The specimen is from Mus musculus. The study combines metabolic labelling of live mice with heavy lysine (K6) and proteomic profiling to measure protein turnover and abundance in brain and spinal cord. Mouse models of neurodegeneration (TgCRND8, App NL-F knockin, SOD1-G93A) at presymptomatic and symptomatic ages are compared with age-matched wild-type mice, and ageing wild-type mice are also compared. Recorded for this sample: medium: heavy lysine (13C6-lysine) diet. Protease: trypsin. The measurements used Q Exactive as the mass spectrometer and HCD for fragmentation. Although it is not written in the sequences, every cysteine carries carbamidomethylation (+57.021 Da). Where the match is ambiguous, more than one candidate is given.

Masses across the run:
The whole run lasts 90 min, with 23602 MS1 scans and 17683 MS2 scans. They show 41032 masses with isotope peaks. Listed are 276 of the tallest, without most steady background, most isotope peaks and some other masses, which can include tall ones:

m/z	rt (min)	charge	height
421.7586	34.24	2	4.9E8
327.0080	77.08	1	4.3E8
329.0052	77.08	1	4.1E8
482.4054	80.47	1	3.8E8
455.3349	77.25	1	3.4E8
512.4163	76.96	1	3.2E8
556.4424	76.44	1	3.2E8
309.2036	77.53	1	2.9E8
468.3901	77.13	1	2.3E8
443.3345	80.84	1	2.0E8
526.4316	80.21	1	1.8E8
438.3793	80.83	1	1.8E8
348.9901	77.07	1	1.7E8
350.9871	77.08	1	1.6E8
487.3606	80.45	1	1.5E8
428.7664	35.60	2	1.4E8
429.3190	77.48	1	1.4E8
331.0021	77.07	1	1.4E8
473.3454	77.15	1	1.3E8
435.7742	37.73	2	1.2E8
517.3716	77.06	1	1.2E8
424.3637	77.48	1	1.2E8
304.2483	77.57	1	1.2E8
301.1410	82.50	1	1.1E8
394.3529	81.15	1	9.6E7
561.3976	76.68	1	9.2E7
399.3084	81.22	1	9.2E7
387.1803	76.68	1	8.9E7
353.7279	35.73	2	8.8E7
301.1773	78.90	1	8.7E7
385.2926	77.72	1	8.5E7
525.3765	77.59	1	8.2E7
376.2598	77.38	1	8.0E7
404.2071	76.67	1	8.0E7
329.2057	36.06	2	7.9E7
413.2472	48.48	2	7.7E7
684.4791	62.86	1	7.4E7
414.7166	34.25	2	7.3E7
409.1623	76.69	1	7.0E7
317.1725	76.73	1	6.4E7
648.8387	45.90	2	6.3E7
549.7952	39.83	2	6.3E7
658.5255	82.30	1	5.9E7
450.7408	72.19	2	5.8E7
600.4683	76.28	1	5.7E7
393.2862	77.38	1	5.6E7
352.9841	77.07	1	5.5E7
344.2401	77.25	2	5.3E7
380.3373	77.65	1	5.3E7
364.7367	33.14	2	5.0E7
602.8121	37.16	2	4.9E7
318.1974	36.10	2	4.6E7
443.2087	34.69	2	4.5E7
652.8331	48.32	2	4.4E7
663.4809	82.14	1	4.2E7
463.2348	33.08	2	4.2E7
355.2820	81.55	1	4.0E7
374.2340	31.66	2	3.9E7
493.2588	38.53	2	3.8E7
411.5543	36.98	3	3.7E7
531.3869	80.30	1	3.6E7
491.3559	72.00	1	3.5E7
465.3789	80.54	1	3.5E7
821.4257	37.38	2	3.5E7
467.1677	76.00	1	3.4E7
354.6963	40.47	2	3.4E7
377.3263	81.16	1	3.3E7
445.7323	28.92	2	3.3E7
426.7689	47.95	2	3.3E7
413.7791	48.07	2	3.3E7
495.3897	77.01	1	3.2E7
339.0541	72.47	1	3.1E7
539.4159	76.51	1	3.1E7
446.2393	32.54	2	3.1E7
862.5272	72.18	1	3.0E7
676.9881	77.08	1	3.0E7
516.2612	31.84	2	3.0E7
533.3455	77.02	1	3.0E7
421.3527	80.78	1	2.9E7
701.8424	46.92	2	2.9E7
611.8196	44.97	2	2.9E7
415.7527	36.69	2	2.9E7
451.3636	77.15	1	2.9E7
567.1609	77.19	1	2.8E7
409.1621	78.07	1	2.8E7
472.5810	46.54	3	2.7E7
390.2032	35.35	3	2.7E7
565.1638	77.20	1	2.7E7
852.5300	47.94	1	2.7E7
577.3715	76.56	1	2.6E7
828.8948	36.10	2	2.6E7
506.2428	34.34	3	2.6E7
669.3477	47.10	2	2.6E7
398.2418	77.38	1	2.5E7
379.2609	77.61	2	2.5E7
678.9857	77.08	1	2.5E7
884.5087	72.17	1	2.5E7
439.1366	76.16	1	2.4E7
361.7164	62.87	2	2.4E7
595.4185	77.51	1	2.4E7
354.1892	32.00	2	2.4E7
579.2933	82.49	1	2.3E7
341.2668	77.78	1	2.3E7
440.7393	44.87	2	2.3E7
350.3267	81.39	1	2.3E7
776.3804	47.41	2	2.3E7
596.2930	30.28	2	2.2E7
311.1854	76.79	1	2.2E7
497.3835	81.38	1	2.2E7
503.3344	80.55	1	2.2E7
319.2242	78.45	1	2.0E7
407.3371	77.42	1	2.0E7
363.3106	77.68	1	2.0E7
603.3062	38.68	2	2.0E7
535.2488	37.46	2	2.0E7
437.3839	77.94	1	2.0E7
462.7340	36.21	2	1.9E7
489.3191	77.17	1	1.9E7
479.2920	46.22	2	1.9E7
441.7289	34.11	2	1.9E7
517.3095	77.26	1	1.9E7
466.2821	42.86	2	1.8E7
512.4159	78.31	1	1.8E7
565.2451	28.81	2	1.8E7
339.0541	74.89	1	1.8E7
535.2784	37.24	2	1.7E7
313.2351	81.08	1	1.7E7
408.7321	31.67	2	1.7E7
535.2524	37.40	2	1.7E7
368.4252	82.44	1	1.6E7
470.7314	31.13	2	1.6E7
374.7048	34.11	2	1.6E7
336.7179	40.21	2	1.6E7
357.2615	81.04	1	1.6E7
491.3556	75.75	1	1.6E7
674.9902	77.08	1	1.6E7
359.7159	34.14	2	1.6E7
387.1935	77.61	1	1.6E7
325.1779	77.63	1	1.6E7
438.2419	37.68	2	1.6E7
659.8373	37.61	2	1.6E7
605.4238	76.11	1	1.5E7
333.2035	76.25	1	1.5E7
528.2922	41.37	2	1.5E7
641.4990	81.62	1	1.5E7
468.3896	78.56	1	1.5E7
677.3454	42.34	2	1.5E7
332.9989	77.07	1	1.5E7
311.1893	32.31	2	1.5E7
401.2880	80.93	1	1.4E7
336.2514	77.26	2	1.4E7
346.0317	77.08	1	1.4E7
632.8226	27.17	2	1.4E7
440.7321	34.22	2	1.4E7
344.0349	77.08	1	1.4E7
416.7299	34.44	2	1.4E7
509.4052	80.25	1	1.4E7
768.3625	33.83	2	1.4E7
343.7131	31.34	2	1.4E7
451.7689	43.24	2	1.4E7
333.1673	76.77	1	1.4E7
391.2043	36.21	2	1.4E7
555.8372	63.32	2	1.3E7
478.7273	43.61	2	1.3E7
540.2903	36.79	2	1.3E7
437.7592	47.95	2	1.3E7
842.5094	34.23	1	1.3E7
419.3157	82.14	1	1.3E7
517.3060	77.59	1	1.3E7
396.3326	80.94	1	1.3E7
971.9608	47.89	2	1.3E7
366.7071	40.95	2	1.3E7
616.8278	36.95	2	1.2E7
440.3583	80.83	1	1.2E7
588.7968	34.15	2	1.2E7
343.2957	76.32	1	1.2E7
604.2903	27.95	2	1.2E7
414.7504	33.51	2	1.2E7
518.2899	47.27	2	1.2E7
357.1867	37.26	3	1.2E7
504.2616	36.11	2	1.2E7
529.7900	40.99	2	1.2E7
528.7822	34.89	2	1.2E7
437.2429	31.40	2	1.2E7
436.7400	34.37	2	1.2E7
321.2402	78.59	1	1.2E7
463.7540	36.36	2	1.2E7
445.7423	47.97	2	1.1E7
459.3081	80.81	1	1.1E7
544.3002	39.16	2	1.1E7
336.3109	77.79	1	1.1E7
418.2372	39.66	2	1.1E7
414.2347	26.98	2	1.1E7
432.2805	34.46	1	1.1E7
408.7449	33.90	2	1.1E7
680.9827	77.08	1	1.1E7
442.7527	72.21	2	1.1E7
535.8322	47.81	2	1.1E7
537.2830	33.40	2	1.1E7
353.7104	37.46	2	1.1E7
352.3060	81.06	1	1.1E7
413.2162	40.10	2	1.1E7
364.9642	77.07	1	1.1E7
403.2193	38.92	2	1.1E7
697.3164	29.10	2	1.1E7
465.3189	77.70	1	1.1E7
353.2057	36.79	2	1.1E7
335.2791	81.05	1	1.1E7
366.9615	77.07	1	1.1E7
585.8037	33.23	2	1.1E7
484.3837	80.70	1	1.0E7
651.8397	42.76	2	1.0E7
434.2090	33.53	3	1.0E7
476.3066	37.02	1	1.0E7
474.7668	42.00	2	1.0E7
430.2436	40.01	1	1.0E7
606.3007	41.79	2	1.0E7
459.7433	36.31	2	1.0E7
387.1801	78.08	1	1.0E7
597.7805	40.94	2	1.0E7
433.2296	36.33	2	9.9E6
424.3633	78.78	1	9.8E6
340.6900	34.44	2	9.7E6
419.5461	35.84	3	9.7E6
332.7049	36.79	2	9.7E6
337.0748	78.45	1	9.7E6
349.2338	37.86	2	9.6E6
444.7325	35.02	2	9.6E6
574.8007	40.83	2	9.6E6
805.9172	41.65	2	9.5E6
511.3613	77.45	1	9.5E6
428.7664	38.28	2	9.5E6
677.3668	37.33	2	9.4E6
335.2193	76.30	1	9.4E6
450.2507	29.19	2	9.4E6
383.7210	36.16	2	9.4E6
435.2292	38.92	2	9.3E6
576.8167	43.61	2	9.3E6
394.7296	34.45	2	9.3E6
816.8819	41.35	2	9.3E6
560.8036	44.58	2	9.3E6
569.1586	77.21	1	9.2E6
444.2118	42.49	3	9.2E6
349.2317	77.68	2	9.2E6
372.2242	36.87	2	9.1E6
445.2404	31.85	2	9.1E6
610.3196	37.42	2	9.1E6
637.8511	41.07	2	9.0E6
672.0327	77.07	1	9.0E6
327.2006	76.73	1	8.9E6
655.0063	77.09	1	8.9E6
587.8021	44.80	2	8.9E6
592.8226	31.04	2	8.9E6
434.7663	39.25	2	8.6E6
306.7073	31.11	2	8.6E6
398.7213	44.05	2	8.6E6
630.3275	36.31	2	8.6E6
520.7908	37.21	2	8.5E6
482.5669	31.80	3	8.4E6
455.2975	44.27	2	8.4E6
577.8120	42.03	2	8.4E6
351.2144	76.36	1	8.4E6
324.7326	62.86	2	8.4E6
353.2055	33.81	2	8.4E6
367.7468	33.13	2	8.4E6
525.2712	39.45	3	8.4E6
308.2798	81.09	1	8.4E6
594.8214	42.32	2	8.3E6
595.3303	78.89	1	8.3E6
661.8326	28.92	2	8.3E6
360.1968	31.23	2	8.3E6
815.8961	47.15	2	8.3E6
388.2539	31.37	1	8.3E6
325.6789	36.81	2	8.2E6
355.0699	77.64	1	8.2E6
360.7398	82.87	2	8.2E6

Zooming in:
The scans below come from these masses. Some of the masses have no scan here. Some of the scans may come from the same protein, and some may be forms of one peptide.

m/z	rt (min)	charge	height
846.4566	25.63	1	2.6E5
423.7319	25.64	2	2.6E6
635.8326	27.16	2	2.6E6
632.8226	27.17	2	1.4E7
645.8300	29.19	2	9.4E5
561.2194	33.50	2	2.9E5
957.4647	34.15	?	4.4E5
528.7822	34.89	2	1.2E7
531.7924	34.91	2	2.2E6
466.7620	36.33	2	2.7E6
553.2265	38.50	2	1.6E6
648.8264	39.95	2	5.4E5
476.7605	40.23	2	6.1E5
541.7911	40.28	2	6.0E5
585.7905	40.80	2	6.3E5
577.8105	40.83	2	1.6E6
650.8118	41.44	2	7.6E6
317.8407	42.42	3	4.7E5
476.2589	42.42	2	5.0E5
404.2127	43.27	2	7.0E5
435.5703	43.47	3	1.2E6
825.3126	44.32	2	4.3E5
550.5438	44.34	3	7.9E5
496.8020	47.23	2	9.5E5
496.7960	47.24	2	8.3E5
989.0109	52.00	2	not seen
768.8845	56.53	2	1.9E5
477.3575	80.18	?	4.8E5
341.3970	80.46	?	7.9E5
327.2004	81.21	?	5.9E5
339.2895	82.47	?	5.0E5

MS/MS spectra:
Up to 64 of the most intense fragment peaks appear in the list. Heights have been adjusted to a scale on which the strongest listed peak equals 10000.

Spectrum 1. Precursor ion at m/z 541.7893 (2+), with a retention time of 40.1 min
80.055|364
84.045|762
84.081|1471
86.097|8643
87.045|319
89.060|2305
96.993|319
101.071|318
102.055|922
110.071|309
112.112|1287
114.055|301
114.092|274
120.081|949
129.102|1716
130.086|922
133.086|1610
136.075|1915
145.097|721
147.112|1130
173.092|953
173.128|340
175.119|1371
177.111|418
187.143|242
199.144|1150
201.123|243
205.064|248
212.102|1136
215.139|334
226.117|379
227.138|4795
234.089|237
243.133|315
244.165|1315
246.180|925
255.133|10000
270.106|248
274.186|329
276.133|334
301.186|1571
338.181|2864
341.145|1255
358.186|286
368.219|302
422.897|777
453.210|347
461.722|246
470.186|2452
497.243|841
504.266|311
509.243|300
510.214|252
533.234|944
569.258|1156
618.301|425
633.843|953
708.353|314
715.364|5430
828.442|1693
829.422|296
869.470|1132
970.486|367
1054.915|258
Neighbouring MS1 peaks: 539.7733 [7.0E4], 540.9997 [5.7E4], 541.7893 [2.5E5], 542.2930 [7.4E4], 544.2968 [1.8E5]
Assignments: y1 (147.112), y2 (246.180), y4 (504.266), y5 (618.301), y6 (715.364), y6++ (358.186), y7 (828.442), b2 (255.133), b3 (368.219), b6 (708.353), y1-H2O (129.102), y1-NH3 (130.086), a1 (112.112), a2 (227.138), internal PN (212.102), internal PNE (341.145), internal PNEE (470.186), internal PNEEV (569.258), immonium E-H2O (84.045), immonium K-NH3 (84.081), immonium L/I (86.097), immonium E (102.055)
Top hit: [Delta:H(2)C(2)]-IDLPNEEVK
Estimated confidence: favoured
Other possibilities: none found
From: Synaptojanin-1 (Synj1, Q8CHC4), if the peptide is right

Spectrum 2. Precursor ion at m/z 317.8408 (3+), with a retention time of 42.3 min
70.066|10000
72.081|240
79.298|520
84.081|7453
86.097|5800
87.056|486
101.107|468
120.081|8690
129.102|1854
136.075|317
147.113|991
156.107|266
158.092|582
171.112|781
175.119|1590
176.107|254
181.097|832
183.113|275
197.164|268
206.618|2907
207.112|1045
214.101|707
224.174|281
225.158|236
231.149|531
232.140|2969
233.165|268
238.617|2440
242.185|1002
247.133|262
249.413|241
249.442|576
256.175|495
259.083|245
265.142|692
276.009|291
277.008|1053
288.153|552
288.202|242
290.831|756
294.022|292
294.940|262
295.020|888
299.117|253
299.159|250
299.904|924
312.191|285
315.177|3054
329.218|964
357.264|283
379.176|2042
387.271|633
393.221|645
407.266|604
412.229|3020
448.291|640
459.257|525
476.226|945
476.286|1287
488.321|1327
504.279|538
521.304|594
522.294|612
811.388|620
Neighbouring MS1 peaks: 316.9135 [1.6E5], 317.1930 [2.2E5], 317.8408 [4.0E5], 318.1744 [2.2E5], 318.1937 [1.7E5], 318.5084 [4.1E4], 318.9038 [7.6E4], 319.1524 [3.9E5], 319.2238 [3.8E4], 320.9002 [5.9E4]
Assignments: y1 (175.119), y2 (232.140), y3 (379.176), y4 (476.226), y4++ (238.617), b2 (242.185), b3 (329.218), b4 (476.286), y1-NH3 (158.092), y3-CH4SO (315.177), y4-CH4SO (412.229), y4-CH4SO++ (206.618), b2-H2O (224.174), b2-NH3 (225.158), b3-NH3 (312.191), b3-H2O++ (156.107), b4-NH3 (459.257), a1 (101.107), a4 (448.291), immonium P (70.066), immonium K-NH3 (84.081), immonium L/I (86.097), immonium F (120.081)
Top hit: KLSFPM[Oxidation]GR
Estimated confidence: secure
Other possibilities: none found
From: Synaptojanin-1 (Synj1, Q8CHC4)

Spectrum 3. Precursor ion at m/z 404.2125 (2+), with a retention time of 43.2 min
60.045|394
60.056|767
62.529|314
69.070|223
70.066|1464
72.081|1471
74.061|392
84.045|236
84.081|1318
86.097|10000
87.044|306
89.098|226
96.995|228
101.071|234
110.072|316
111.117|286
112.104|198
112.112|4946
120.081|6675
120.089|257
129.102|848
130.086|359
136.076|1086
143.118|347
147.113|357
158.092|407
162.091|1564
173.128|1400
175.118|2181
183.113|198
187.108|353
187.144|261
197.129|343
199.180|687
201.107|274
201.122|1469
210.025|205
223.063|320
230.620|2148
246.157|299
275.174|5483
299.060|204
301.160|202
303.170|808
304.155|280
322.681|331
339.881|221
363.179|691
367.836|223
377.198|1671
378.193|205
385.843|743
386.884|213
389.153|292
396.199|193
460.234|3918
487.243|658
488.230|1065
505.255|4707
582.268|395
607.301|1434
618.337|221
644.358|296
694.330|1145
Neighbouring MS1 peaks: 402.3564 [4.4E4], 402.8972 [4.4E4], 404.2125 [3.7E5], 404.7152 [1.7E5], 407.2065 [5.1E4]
Assignments: y1 (175.118), y3 (363.179), y4 (460.234), y4++ (230.620), y5 (607.301), y5++ (304.155), y6 (694.330), b2 (201.122), y1-NH3 (158.092), b2-H2O (183.113), a2 (173.128), immonium S (60.045), immonium P (70.066), immonium L/I (86.097), immonium F (120.081)
Top hit: LSFPMGR
Estimated confidence: secure
Other possibilities: none found
From: Synaptojanin-1 (Synj1, Q8CHC4)

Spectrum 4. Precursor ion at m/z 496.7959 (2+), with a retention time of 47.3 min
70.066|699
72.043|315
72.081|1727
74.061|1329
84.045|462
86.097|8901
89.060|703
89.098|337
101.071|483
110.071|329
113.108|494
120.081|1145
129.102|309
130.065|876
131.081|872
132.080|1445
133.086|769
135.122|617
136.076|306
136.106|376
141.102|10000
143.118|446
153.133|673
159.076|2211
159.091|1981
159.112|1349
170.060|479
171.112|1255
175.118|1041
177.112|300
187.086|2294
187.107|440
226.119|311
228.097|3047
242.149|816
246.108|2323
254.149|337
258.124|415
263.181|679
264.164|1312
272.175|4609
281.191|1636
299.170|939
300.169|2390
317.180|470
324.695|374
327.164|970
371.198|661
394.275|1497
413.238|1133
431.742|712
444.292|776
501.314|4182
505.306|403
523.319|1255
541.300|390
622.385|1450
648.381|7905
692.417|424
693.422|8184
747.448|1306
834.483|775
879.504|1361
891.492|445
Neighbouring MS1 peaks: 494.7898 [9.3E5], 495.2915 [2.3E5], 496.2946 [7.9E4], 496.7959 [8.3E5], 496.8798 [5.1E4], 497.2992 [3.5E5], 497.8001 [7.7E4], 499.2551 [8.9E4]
Assignments: y1 (153.133), y2 (281.191), y3 (394.275), y4 (523.319), y5 (622.385), y6 (693.422), y7 (879.504), b2 (300.169), y1-H2O (135.122), y1-NH3 (136.106), y2-H2O (263.181), y2-NH3 (264.164), y4-H2O (505.306), y7-NH3++ (431.742), a2 (272.175), internal AVEL (413.238), immonium V (72.081), immonium E-H2O (84.045), immonium L/I (86.097), immonium Q (101.071), immonium W (159.091)
Top hit: LWAVELQK[Label:13C(6)]
Estimated confidence: secure
Other possibilities: none found
From: Synaptojanin-1 (Synj1, Q8CHC4)

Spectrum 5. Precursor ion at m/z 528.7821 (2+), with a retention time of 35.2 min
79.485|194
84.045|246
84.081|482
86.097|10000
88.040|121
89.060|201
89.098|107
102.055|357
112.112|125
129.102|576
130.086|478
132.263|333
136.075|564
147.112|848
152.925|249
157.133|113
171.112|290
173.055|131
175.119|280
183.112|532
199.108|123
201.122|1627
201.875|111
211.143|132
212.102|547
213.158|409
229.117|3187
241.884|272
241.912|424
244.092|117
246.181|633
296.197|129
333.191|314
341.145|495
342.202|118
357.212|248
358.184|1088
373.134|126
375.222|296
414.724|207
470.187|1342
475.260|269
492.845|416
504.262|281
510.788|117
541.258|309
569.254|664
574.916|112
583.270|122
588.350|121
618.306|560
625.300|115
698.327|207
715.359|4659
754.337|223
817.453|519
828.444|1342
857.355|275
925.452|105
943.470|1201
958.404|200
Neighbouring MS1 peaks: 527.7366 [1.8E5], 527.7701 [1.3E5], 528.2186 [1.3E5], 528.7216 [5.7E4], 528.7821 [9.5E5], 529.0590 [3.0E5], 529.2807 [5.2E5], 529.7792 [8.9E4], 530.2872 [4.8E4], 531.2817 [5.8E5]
Assignments: y1 (147.112), y2 (246.181), y3 (375.222), y4 (504.262), y5 (618.306), y6 (715.359), y6++ (358.184), y7 (828.444), y7++ (414.724), y8 (943.470), b2 (229.117), b3 (342.202), y1-H2O (129.102), y1-NH3 (130.086), y3-H2O (357.212), y6-NH3 (698.327), y8-H2O (925.452), a2 (201.122), internal LP (211.143), internal PN (212.102), internal NE (244.092), internal PNE (341.145), internal NEE (373.134), internal PNEE (470.187), internal PNEEV (569.254), immonium E-H2O (84.045), immonium K-NH3 (84.081), immonium L/I (86.097), immonium D (88.040), immonium E (102.055)
Top hit: IDLPNEEVK
Estimated confidence: secure
Other possibilities: none found
From: Synaptojanin-1 (Synj1, Q8CHC4)

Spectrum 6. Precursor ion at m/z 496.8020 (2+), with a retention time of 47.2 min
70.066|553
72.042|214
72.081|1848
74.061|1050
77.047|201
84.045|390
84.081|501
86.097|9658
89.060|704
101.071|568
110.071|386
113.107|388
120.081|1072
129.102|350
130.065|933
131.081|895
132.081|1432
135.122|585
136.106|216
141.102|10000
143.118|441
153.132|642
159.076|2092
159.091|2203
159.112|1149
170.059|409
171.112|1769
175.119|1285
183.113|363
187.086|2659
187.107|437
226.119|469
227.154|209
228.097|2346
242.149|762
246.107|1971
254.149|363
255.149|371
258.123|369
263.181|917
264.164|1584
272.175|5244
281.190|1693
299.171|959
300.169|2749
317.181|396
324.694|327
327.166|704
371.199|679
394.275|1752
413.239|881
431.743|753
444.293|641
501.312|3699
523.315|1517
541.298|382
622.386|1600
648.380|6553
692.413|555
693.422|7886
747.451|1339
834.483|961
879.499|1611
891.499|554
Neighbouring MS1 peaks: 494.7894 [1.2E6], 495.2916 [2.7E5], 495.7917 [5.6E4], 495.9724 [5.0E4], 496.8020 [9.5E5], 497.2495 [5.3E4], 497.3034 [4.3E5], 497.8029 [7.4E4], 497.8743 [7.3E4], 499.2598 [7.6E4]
The same precursor as scan 4 and at about the same time. The peaks in common include that scan's b2, y1, y2, y3, y4, y5, y6 and y7.
Assignments: y1 (153.132), y2 (281.190), y3 (394.275), y4 (523.315), y5 (622.386), y6 (693.422), y7 (879.499), b2 (300.169), y1-H2O (135.122), y1-NH3 (136.106), y2-H2O (263.181), y2-NH3 (264.164), y7-NH3++ (431.743), a2 (272.175), internal AV-CO (143.118), internal AV (171.112), internal LQ (242.149), internal WA (258.123), internal AVEL (413.239), immonium V (72.081), immonium E-H2O (84.045), immonium L/I (86.097), immonium Q (101.071), immonium W (159.091)
Top hit: LWAVELQK[Label:13C(6)]
Estimated confidence: secure
Other possibilities: none found
From: Synaptojanin-1 (Synj1, Q8CHC4)

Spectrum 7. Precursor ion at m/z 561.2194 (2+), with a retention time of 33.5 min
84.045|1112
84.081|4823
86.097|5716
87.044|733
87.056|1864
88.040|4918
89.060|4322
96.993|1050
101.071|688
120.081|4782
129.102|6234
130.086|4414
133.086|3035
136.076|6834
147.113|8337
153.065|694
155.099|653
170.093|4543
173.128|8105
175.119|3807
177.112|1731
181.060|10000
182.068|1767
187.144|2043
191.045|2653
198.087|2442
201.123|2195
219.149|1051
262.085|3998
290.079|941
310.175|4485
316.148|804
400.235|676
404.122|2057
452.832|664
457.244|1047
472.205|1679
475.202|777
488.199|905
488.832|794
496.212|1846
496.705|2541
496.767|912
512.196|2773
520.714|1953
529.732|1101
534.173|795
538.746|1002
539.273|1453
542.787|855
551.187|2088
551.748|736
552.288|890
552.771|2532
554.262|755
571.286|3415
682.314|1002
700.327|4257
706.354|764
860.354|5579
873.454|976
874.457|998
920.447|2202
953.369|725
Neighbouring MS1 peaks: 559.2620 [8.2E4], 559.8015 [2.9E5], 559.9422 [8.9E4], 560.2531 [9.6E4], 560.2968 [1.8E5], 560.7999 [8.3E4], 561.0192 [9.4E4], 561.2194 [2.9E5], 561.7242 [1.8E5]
Assignments: y1 (147.113), y2 (310.175), y3 (457.244), y4 (571.286), y5 (700.327), y6 (860.354), b2 (262.085), y1-H2O (129.102), y1-NH3 (130.086), y4-NH3 (554.262), y5-H2O (682.314), b2-CH4SO (198.087), a1 (87.056), internal CEN (404.122), internal CENF (551.187), immonium E-H2O (84.045), immonium K-NH3 (84.081), immonium F (120.081), immonium Y (136.076)
Top hit: NM[Oxidation]CENFYK
Estimated confidence: secure
Other possibilities: none found
From: Synaptojanin-1 (Synj1, Q8CHC4)

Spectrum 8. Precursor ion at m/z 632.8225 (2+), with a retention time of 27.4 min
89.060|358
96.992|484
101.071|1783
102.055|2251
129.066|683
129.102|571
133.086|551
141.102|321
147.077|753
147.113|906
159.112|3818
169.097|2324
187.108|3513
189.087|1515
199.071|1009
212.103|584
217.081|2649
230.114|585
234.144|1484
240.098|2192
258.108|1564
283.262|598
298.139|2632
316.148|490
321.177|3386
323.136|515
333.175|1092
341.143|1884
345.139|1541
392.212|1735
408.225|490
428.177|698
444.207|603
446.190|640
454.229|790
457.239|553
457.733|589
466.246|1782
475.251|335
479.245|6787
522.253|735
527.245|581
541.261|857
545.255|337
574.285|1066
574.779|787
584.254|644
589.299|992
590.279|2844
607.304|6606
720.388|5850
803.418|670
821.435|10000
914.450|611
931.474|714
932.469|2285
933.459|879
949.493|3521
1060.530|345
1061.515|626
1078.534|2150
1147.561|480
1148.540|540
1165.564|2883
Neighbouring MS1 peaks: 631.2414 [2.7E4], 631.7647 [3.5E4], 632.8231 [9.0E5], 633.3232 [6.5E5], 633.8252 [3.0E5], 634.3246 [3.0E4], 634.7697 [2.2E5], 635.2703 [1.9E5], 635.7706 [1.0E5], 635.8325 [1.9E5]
Assignments: y1 (147.113), y2 (234.144), y3 (321.177), y4 (392.212), y5 (479.245), y6 (607.304), y7 (720.388), y8 (821.435), y9 (949.493), y9++ (475.251), y10 (1078.534), y11 (1165.564), b2 (187.108), b3 (316.148), b4 (444.207), b5 (545.255), y1-H2O (129.102), y6-H2O (589.299), y6-NH3 (590.279), y8-H2O (803.418), y9-H2O (931.474), y9-NH3 (932.469), y9-H2O++ (466.246), y10-H2O (1060.530), y10-NH3 (1061.515), y11-H2O (1147.561), y11-NH3 (1148.540), y11-H2O++ (574.285), y11-NH3++ (574.779), b2-H2O (169.097), b3-H2O (298.139), b5-H2O (527.245), a2 (159.112), internal SE-CO (189.087), internal SE-H2O (199.071), internal QT-H2O (212.103), internal SE (217.081), internal QT (230.114), internal EQ-H2O (240.098), internal EQ (258.108), internal SEQ (345.139), internal SEQT (446.190), immonium Q (101.071), immonium E (102.055)
Top hit: VSEQTLQSASSK
Estimated confidence: secure
Other possibilities: none found
From: Synaptojanin-1 (Synj1, Q8CHC4)

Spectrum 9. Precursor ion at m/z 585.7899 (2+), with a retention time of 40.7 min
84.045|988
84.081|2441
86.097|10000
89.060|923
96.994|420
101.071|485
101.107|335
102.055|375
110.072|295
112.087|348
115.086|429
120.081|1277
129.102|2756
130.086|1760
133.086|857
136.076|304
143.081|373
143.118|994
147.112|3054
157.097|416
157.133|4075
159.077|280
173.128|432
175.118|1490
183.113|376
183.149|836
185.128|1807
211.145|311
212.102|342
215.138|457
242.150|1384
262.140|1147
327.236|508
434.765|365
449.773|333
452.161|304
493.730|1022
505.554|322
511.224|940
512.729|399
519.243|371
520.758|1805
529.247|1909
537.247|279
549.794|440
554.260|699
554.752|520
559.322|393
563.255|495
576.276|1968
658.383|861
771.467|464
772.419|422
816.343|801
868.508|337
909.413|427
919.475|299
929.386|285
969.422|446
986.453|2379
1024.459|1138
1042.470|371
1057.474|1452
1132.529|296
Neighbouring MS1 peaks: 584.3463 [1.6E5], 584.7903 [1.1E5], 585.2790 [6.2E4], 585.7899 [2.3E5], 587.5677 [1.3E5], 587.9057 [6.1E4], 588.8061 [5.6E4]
Assignments: y1 (147.112), y2 (262.140), y6 (816.343), y8 (986.453), y8++ (493.730), y9 (1057.474), y9++ (529.247), b2 (185.128), b3 (242.150), b9 (1024.459), y1-H2O (129.102), y1-NH3 (130.086), y8-NH3 (969.422), a2 (157.133), immonium Q-NH3 (84.045), immonium K-NH3 (84.081), immonium L/I (86.097), immonium Q (101.071), immonium K (101.107), immonium F (120.081)
Top hit: LAGIQEFQDK, carrying a sodium ion in place of a proton (+21.982 Da) at an undetermined site
Estimated confidence: probable
Other possibilities: none found
From: Synaptojanin-1 (Synj1, Q8CHC4)

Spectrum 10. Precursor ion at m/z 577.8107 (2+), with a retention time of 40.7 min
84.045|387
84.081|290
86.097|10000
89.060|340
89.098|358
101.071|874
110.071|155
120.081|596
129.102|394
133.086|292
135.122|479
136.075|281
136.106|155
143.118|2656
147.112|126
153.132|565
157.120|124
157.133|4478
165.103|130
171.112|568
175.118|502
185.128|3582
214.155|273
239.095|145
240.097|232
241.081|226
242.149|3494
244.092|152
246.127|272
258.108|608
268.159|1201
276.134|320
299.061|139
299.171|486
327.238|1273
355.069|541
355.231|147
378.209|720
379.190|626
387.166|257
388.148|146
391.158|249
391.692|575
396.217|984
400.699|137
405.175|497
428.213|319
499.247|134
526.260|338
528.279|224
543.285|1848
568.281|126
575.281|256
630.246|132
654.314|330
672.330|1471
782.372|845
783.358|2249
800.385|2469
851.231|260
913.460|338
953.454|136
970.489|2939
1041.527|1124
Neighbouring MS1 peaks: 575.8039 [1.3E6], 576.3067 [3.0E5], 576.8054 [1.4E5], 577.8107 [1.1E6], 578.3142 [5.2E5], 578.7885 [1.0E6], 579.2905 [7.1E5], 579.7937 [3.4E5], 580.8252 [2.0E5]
Against scan 9, this peptide measures about 15.96 Da lighter. Recurring here: scan 9's b2 and b3. Moved by the same mass: scan 9's y6 to 800.385, y8 to 970.489, y9 to 1041.527.
Assignments: y1 (153.132), y2 (268.159), y3 (396.217), y4 (543.285), y5 (672.330), y6 (800.385), y6++ (400.699), y8 (970.489), y9 (1041.527), b2 (185.128), b3 (242.149), b4 (355.231), y1-H2O (135.122), y1-NH3 (136.106), y3-H2O (378.209), y3-NH3 (379.190), y4-NH3 (526.260), y5-H2O (654.314), y6-H2O (782.372), y6-NH3 (783.358), y6-H2O++ (391.692), a2 (157.133), a3 (214.155), a4 (327.238), internal GI-CO (143.118), internal GI (171.112), internal QE-H2O (240.097), internal QD (244.092), internal QE (258.108), internal FQ (276.134), internal GIQ (299.171), internal QEF-H2O (387.166), internal FQD (391.158), internal QEF (405.175), internal GIQE (428.213), immonium E-H2O (84.045), immonium L/I (86.097), immonium Q (101.071), immonium F (120.081)
Top hit: LAGIQEFQDK[Label:13C(6)]
Estimated confidence: secure
Other possibilities: none found
From: Synaptojanin-1 (Synj1, Q8CHC4)

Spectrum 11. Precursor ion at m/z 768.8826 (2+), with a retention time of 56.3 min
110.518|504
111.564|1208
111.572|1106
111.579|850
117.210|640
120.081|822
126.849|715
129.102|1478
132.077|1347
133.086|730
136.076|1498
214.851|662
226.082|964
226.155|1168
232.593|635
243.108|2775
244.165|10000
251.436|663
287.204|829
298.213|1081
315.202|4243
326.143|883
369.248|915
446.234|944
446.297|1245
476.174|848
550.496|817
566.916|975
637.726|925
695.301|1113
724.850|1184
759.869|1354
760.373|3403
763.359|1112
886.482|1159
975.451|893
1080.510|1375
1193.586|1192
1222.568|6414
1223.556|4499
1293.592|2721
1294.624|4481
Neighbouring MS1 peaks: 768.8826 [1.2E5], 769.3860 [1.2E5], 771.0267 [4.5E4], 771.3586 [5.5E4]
Assignments: y2 (244.165), y3 (315.202), b2 (243.108), b6 (695.301), b10 (1222.568), y1-H2O (129.102), y2-H2O (226.155), b2-NH3 (226.082), b3-H2O (326.143), precursor-NH3++ (760.373)
Top hit: NQTLTDWLLDAPK, carrying a sodium ion in place of a proton (+21.982 Da) at an undetermined site
Estimated confidence: outside chance
Other possibilities: none found
From: Synaptojanin-1 (Synj1, Q8CHC4), if the peptide is right

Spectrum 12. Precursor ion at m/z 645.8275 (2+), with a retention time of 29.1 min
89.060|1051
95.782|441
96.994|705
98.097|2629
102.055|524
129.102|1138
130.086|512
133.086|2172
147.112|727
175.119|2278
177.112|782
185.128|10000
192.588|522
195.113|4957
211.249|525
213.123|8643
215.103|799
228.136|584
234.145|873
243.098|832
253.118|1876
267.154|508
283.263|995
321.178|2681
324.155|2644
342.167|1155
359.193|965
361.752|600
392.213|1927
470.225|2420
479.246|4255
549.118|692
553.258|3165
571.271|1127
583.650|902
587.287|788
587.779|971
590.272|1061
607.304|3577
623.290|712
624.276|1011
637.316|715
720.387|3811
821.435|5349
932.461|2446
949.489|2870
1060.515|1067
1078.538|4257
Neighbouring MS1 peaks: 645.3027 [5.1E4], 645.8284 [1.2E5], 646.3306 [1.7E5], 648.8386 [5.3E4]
Against scan 8, this peptide measures about 26.01 Da heavier. Recurring here: scan 8's y3, y4, y5, y6, y7, y8, y9 and y10. Moved by the same mass: that scan's b2 to 213.123, b3 to 342.167, b4 to 470.225, b5 to 571.271.
Assignments: y1 (147.112), y2 (234.145), y3 (321.178), y4 (392.213), y5 (479.246), y6 (607.304), y7 (720.387), y8 (821.435), y9 (949.489), y10 (1078.538), b2 (213.123), b3 (342.167), b4 (470.225), b5 (571.271), y1-H2O (129.102), y1-NH3 (130.086), y6-NH3 (590.272), y9-NH3 (932.461), y10-H2O (1060.515), b2-H2O (195.113), b3-H2O (324.155), b5-H2O (553.258), a1 (98.097), a2 (185.128), precursor-NH3++ (637.316), immonium E (102.055)
Top hit: [Delta:H(2)C(2)]-VSEQTLQSASSK
Estimated confidence: probable
Other possibilities: none found
From: Synaptojanin-1 (Synj1, Q8CHC4)

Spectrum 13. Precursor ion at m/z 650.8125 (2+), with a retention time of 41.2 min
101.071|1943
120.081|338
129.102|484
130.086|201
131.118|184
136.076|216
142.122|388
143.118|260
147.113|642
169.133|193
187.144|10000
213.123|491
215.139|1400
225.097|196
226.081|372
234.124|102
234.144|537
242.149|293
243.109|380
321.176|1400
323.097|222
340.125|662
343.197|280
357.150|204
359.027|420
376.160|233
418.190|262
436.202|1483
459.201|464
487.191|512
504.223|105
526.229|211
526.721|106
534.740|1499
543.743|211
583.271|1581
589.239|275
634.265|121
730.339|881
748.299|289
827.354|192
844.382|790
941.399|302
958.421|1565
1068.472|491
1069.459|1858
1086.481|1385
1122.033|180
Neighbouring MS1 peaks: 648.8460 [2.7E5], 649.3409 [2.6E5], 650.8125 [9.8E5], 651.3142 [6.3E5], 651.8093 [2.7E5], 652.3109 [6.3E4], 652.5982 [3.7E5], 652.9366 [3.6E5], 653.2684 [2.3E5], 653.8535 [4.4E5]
Assignments: y1 (147.113), y2 (234.144), y3 (321.176), y4 (436.202), y5 (583.271), y6 (730.339), y7 (844.382), y8 (958.421), y9 (1086.481), y9++ (543.743), b2 (215.139), b3 (343.197), y1-H2O (129.102), y1-NH3 (130.086), y4-H2O (418.190), y7-NH3 (827.354), y8-NH3 (941.399), y9-H2O (1068.472), y9-NH3 (1069.459), y9-H2O++ (534.740), a2 (187.144), internal IQ (242.149), internal QN (243.109), internal QNN (357.150), internal NNF (376.160), internal QNNF (504.223), immonium Q (101.071), immonium F (120.081)
Top hit: TIQNNFFDSSK
Estimated confidence: secure
Other possibilities: none found
From: Synaptojanin-1 (Synj1, Q8CHC4)

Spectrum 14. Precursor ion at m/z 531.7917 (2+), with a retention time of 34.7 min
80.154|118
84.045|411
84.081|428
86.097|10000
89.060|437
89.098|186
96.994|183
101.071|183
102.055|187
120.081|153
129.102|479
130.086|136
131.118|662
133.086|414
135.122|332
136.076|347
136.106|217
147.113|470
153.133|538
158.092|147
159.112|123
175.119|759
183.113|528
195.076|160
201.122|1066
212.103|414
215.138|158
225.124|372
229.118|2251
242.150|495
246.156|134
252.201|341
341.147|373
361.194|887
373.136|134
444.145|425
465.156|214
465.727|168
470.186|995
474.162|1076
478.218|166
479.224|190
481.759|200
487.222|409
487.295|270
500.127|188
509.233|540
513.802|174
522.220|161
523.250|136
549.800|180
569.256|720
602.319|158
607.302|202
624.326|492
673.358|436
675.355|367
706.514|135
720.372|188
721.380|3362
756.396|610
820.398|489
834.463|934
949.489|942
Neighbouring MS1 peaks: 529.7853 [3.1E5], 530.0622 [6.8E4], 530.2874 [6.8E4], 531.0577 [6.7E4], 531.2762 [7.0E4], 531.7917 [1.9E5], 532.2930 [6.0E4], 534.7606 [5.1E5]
Compared with scan 5, the neutral mass is about 6.02 Da heavier. The peaks in common include scan 5's b2. Shifted by that mass, divided by the ion's charge: that scan's y1 to 153.133, y2 to 252.201, y5 to 624.326, y6 to 721.380, y6++ to 361.194.
Assignments: y1 (153.133), y2 (252.201), y5 (624.326), y6 (721.380), y6++ (361.194), y7 (834.463), y8 (949.489), b2 (229.118), y1-H2O (135.122), y1-NH3 (136.106), y5-NH3 (607.302), a2 (201.122), internal PN (212.103), internal PNE (341.147), internal NEE (373.136), internal PNEE (470.186), internal PNEEV (569.256), immonium E-H2O (84.045), immonium L/I (86.097), immonium E (102.055)
Top hit: IDLPNEEVK[Label:13C(6)]
Estimated confidence: secure
Other possibilities: none found
From: Synaptojanin-1 (Synj1, Q8CHC4)

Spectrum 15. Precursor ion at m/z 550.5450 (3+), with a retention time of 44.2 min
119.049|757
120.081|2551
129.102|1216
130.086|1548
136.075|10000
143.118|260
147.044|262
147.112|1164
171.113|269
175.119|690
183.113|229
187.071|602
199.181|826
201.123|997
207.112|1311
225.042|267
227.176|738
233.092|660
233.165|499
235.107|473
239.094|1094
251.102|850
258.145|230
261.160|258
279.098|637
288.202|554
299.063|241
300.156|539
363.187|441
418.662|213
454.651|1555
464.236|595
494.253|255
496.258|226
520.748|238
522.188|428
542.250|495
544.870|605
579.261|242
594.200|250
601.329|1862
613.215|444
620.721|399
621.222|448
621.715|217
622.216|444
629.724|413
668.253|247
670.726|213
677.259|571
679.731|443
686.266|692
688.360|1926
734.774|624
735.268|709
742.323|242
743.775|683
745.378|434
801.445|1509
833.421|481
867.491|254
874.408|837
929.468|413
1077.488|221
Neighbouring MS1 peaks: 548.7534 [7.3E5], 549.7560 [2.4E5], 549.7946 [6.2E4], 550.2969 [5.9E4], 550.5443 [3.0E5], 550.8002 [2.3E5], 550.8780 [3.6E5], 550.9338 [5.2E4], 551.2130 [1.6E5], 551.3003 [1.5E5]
Assignments: y1 (147.112), y3 (363.187), y4 (464.236), y5 (579.261), y6 (742.323), y10++ (629.724), y11++ (686.266), y12++ (743.775), b2 (279.098), y1-H2O (129.102), y1-NH3 (130.086), y2-H2O (258.145), y10-H2O++ (620.721), y11-H2O++ (677.259), y12-H2O++ (734.774), y12-NH3++ (735.268), a2 (251.102), precursor-NH3+++ (544.870), internal FS-CO (207.112), internal LF-CO (233.165), internal FS (235.107), internal LF (261.160), immonium F (120.081), immonium Y (136.075), y10-H2O++ M+1 (621.222)
Top hit: YDLFSEDYDTSEK and a calcium ion in place of two protons (+37.947 Da), position not fixed by the fragments
Estimated confidence: probable
Other possibilities: none found
From: Synaptojanin-1 (Synj1, Q8CHC4)

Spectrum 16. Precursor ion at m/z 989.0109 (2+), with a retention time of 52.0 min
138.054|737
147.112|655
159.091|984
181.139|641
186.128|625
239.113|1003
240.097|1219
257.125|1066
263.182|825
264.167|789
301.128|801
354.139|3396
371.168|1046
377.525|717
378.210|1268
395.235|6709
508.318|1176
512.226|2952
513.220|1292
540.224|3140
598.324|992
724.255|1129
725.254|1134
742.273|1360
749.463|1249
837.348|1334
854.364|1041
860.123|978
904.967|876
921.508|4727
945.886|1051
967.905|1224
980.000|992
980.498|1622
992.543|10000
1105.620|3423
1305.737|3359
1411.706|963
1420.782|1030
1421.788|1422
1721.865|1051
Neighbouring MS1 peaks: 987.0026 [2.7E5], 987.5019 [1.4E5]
Assignments: y3 (395.235), y4 (508.318), y6 (749.463), y8 (921.508), y9 (992.543), y10 (1105.620), y12 (1305.737), y13 (1420.782), b2 (257.125), b3 (371.168), y2-H2O (263.182), y2-NH3 (264.167), y3-NH3 (378.210), b2-H2O (239.113), b2-NH3 (240.097), b3-NH3 (354.139), b4-NH3 (540.224), b6-NH3 (742.273), precursor-H2O++ (980.000), precursor-NH3++ (980.498), internal NW (301.128), immonium W (159.091), y13 M+1 (1421.788)
Top hit: QQNWDSLIAGDQLINQK[Label:13C(6)]
Estimated confidence: secure
Other possibilities: none found
From: Synaptojanin-1 (Synj1, Q8CHC4)

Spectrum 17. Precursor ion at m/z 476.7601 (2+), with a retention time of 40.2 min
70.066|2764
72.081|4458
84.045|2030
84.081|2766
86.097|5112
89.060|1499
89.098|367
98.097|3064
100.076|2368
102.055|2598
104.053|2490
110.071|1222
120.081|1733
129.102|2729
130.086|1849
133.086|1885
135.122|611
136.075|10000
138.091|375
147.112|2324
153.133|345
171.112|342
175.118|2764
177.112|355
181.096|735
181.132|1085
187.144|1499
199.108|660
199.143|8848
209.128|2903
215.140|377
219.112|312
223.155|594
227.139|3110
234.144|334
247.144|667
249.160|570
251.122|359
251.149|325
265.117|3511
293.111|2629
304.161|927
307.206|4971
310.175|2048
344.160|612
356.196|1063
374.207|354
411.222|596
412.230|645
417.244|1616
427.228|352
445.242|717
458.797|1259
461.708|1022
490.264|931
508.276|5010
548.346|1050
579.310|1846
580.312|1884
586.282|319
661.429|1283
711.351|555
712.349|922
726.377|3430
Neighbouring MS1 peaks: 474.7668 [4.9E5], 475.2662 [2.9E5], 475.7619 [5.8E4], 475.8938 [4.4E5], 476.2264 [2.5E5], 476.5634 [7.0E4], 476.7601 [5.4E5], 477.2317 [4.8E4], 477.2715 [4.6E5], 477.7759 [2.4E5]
Assignments: y1 (147.112), y2 (310.175), y3 (411.222), y4 (508.276), y5 (579.310), y6 (726.377), b2 (227.139), b3 (374.207), b4 (445.242), y1-H2O (129.102), y1-NH3 (130.086), y4-H2O (490.264), b2-H2O (209.128), b3-H2O (356.196), b4-H2O (427.228), a1 (98.097), a2 (199.143), internal PT-CO (171.112), internal PT-H2O (181.096), internal PT (199.108), internal FA (219.112), internal TY (265.117), immonium P (70.066), immonium V (72.081), immonium K-NH3 (84.081), immonium F (120.081), immonium Y (136.075)
Top hit: [Delta:H(2)C(2)]-VTFAPTYK
Estimated confidence: probable
Other possibilities: none found
From: Synaptojanin-1 (Synj1, Q8CHC4)

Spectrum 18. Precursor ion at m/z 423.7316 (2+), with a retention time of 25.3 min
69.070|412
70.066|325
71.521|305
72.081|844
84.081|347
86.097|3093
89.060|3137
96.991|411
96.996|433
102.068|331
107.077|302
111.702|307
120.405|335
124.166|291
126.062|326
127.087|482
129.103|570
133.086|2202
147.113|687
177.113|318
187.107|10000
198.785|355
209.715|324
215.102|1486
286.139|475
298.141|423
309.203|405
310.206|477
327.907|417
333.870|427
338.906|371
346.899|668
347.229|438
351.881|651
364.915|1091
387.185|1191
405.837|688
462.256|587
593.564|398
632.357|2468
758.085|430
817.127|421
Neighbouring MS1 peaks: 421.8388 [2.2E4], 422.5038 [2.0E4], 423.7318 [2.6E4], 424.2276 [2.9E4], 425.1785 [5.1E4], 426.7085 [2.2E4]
Assignments: y1 (147.113), y3 (347.229), y4 (462.256), y6 (632.357), b2 (215.102), b3 (286.139), y1-H2O (129.103), a2 (187.107), internal AVDT (387.185), immonium V (72.081), immonium K-NH3 (84.081)
Top hit: DVAVDTVK
Estimated confidence: secure
Other possibilities: none found
From: Synaptojanin-1 (Synj1, Q8CHC4)

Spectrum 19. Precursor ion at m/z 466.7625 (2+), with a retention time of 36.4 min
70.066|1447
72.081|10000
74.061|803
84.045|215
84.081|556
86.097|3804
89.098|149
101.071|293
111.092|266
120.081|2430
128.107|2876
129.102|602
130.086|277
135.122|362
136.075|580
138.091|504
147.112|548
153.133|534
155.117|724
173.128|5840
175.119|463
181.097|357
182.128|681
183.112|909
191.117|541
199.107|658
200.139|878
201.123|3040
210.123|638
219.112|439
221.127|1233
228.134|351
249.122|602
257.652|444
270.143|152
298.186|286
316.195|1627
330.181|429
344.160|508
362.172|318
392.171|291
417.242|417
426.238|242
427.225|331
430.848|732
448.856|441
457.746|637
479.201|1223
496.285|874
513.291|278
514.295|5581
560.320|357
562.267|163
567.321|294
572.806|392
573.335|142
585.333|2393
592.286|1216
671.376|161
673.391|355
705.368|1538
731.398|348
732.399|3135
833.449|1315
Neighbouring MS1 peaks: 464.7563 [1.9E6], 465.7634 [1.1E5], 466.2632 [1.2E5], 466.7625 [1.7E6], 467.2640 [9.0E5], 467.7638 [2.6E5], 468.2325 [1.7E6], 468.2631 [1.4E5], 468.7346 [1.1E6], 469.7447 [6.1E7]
Assignments: y1 (153.133), y2 (316.195), y3 (417.242), y4 (514.295), y4++ (257.652), y5 (585.333), y6 (732.399), y7 (833.449), b2 (201.123), y1-H2O (135.122), y2-H2O (298.186), y4-H2O (496.285), y5-H2O (567.321), b2-H2O (183.112), b3-H2O (330.181), a2 (173.128), internal PT-H2O (181.097), internal FA-CO (191.117), internal PT (199.107), internal FA (219.112), internal TF-CO (221.127), internal TF (249.122), internal APT (270.143), internal PTY-H2O (344.160), internal PTY (362.172), immonium P (70.066), immonium V (72.081), immonium T (74.061), immonium F (120.081), immonium Y (136.075)
Top hit: VTFAPTYK[Label:13C(6)]
Estimated confidence: secure
Other possibilities: none found
From: Synaptojanin-1 (Synj1, Q8CHC4)

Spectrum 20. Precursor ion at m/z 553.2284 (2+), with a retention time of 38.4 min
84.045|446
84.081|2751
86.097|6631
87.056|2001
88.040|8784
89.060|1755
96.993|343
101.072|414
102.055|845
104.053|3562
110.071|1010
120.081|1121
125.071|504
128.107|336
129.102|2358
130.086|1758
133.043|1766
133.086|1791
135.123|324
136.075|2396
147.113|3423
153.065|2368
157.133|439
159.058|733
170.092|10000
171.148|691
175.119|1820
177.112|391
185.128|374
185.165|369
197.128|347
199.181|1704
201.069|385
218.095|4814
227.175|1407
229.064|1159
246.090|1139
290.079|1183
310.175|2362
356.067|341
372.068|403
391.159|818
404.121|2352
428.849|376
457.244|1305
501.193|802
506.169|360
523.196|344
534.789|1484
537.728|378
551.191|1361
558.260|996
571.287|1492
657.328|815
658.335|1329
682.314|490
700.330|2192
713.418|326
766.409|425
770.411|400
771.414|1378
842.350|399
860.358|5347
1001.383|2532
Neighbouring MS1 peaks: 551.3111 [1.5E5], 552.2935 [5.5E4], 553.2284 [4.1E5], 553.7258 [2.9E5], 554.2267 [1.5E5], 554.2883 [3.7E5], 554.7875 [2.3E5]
Compared with scan 7, this peptide measures about 15.98 Da lighter. Recurring here: scan 7's y1, y2, y3, y4, y5 and y6.
Assignments: y1 (147.113), y2 (310.175), y3 (457.244), y4 (571.287), y5 (700.330), y6 (860.358), b2 (246.090), y1-H2O (129.102), y1-NH3 (130.086), y5-H2O (682.314), y6-H2O (842.350), b2-NH3 (229.064), a1 (87.056), a2 (218.095), internal ENF (391.159), internal CEN (404.121), internal CENF (551.191), immonium E-H2O (84.045), immonium K-NH3 (84.081), immonium E (102.055), immonium M (104.053), immonium F (120.081), immonium C(cam) (133.043), immonium Y (136.075)
Top hit: NMCENFYK
Estimated confidence: secure
Other possibilities: none found
From: Synaptojanin-1 (Synj1, Q8CHC4)

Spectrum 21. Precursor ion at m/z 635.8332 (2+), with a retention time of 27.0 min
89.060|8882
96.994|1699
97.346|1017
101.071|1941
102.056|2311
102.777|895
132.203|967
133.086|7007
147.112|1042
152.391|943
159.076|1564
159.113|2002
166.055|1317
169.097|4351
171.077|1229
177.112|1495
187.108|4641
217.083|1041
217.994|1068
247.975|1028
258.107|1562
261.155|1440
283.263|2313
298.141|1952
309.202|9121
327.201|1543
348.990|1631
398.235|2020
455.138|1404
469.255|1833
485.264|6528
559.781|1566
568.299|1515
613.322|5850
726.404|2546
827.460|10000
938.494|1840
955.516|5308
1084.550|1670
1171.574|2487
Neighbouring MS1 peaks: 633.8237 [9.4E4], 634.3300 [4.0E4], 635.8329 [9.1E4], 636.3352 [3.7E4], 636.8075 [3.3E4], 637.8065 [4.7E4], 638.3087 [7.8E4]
Against scan 8, this peptide measures about 6.02 Da heavier. Recurring here: scan 8's b2. Shifted by that mass: that scan's y3 to 327.201, y4 to 398.235, y5 to 485.264, y6 to 613.322, y7 to 726.404.
Assignments: y3 (327.201), y4 (398.235), y5 (485.264), y6 (613.322), y7 (726.404), y8 (827.460), y9 (955.516), y10 (1084.550), y11 (1171.574), b2 (187.108), y9-NH3 (938.494), y9-H2O++ (469.255), b2-H2O (169.097), b3-H2O (298.141), a2 (159.113), internal SA (159.076), internal SE (217.083), internal EQ (258.107), immonium Q (101.071), immonium E (102.056)
Top hit: VSEQTLQSASSK[Label:13C(6)]
Estimated confidence: secure
Other possibilities: none found
From: Synaptojanin-1 (Synj1, Q8CHC4)

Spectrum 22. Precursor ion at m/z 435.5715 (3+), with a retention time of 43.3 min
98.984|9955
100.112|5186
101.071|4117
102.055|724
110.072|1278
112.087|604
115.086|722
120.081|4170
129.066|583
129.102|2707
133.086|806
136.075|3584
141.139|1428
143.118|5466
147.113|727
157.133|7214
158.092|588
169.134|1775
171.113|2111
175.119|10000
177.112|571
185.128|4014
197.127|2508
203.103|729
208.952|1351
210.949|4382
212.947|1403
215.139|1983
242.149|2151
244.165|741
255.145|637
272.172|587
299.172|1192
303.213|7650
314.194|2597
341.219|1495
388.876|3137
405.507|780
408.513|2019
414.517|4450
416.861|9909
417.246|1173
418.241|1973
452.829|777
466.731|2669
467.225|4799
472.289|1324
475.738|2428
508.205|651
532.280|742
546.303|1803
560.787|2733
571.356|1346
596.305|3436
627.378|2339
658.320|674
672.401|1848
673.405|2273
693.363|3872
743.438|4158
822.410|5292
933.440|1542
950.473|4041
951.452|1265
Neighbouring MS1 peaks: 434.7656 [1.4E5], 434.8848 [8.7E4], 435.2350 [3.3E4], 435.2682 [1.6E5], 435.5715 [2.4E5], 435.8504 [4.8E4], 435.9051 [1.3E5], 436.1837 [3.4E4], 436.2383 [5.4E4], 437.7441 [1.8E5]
Against scan 9, the neutral mass is about 134.13 Da heavier. Recurring here: that scan's b2 and b3. Moved by the same mass, divided by the ion's charge: scan 9's y6 to 950.473 (y7 here), y8++ to 560.787 (y9++ here), y9++ to 596.305 (y10++ here).
Assignments: y1 (175.119), y2 (303.213), y3 (418.241), y4 (546.303), y5 (693.363), y6 (822.410), y7 (950.473), y7++ (475.738), y8++ (532.280), y9++ (560.787), y10++ (596.305), b2 (185.128), b3 (242.149), y1-NH3 (158.092), y7-NH3 (933.440), y7-H2O++ (466.731), y7-NH3++ (467.225), a2 (157.133), internal AG (129.066), internal GI-CO (143.118), internal GI (171.113), internal GIQ (299.172), immonium Q (101.071), immonium E (102.055), immonium R-NH3 (112.087), immonium F (120.081)
Top hit: LAGIQEFQDKR
Estimated confidence: secure
Other possibilities: none found
From: Synaptojanin-1 (Synj1, Q8CHC4)

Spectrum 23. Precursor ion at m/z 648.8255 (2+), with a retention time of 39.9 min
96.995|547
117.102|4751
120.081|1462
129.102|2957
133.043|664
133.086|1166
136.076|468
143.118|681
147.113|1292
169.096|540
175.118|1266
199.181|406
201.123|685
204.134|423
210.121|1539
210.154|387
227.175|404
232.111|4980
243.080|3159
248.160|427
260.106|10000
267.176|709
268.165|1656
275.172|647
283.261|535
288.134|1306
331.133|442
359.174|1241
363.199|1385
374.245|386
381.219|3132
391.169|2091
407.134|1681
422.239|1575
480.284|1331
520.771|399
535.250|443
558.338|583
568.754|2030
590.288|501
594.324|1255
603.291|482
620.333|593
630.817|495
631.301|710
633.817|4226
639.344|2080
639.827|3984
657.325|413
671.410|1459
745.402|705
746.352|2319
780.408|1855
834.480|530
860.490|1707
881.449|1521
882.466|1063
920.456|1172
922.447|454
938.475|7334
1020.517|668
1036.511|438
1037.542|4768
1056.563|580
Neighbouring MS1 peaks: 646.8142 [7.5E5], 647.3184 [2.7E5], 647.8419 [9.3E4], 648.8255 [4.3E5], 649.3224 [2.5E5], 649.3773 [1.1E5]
Assignments: y2 (210.154), y3 (267.176), y4 (381.219), y5 (480.284), y6 (594.324), y7 (780.408), y8 (881.449), y9 (938.475), y10 (1037.542), b2 (260.106), b3 (359.174), y9-H2O (920.456), y10-NH3 (1020.517), y11-H2O++ (590.288), a2 (232.111), precursor-H2O++ (639.827), internal TW (288.134), immonium C(cam) (133.043)
Top hit: VCVGTWNVNGGK[Label:13C(6)]
Estimated confidence: secure
Other possibilities: none found
From: Synaptojanin-1 (Synj1, Q8CHC4)

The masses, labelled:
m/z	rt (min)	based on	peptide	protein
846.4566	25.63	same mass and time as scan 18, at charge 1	DVAVDTVK	Synj1
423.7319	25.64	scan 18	DVAVDTVK	Synj1
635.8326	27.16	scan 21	VSEQTLQSASSK[Label:13C(6)]	Synj1
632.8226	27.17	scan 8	VSEQTLQSASSK	Synj1
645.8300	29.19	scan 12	[Delta:H(2)C(2)]-VSEQTLQSASSK	Synj1
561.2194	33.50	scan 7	NM[Oxidation]CENFYK	Synj1
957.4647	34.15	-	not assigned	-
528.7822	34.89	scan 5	IDLPNEEVK	Synj1
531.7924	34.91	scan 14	IDLPNEEVK[Label:13C(6)]	Synj1
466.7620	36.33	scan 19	VTFAPTYK[Label:13C(6)]	Synj1
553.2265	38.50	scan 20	NMCENFYK	Synj1
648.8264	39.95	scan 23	VCVGTWNVNGGK[Label:13C(6)]	Synj1
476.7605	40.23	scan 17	[Delta:H(2)C(2)]-VTFAPTYK	Synj1
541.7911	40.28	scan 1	[Delta:H(2)C(2)]-IDLPNEEVK (uncertain)	Synj1, if the peptide is right
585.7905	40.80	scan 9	LAGIQEFQDK and a sodium ion in place of a proton (+21.982 Da), position not fixed by the fragments	Synj1
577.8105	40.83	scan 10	LAGIQEFQDK[Label:13C(6)]	Synj1
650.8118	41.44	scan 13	TIQNNFFDSSK	Synj1
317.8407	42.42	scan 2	KLSFPM[Oxidation]GR	Synj1
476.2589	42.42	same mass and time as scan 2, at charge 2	KLSFPM[Oxidation]GR	Synj1
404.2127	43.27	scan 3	LSFPMGR	Synj1
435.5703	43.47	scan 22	LAGIQEFQDKR	Synj1
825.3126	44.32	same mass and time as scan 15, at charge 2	YDLFSEDYDTSEK and a calcium ion in place of two protons (+37.947 Da), position not fixed by the fragments	Synj1
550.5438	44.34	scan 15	YDLFSEDYDTSEK with a calcium ion in place of two protons (+37.947 Da) (unlocalised)	Synj1
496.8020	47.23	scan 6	LWAVELQK[Label:13C(6)]	Synj1
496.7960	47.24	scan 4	LWAVELQK[Label:13C(6)]	Synj1
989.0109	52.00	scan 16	QQNWDSLIAGDQLINQK[Label:13C(6)]	Synj1
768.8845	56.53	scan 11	NQTLTDWLLDAPK, carrying a sodium ion in place of a proton (+21.982 Da) at an undetermined site (only a guess)	Synj1, if the peptide is right
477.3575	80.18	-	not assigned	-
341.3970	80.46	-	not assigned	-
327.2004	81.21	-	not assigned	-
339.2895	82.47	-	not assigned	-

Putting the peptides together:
- Scans 2, 3, 4, 5, 6, 7, 8, 9, 10, 12, 13, 14, 15, 16, 17, 18, 19, 20, 21, 22 and 23: 14 peptides of Synaptojanin-1 (Synj1, Q8CHC4). These scans cover residues 462-472, 504-515, 519-526, 535-546, 568-578, 610-617, 652-659, 710-717, 735-743, 748-764 and 778-798 of its 1574 residues. Scans 1 and 11 may belong here too.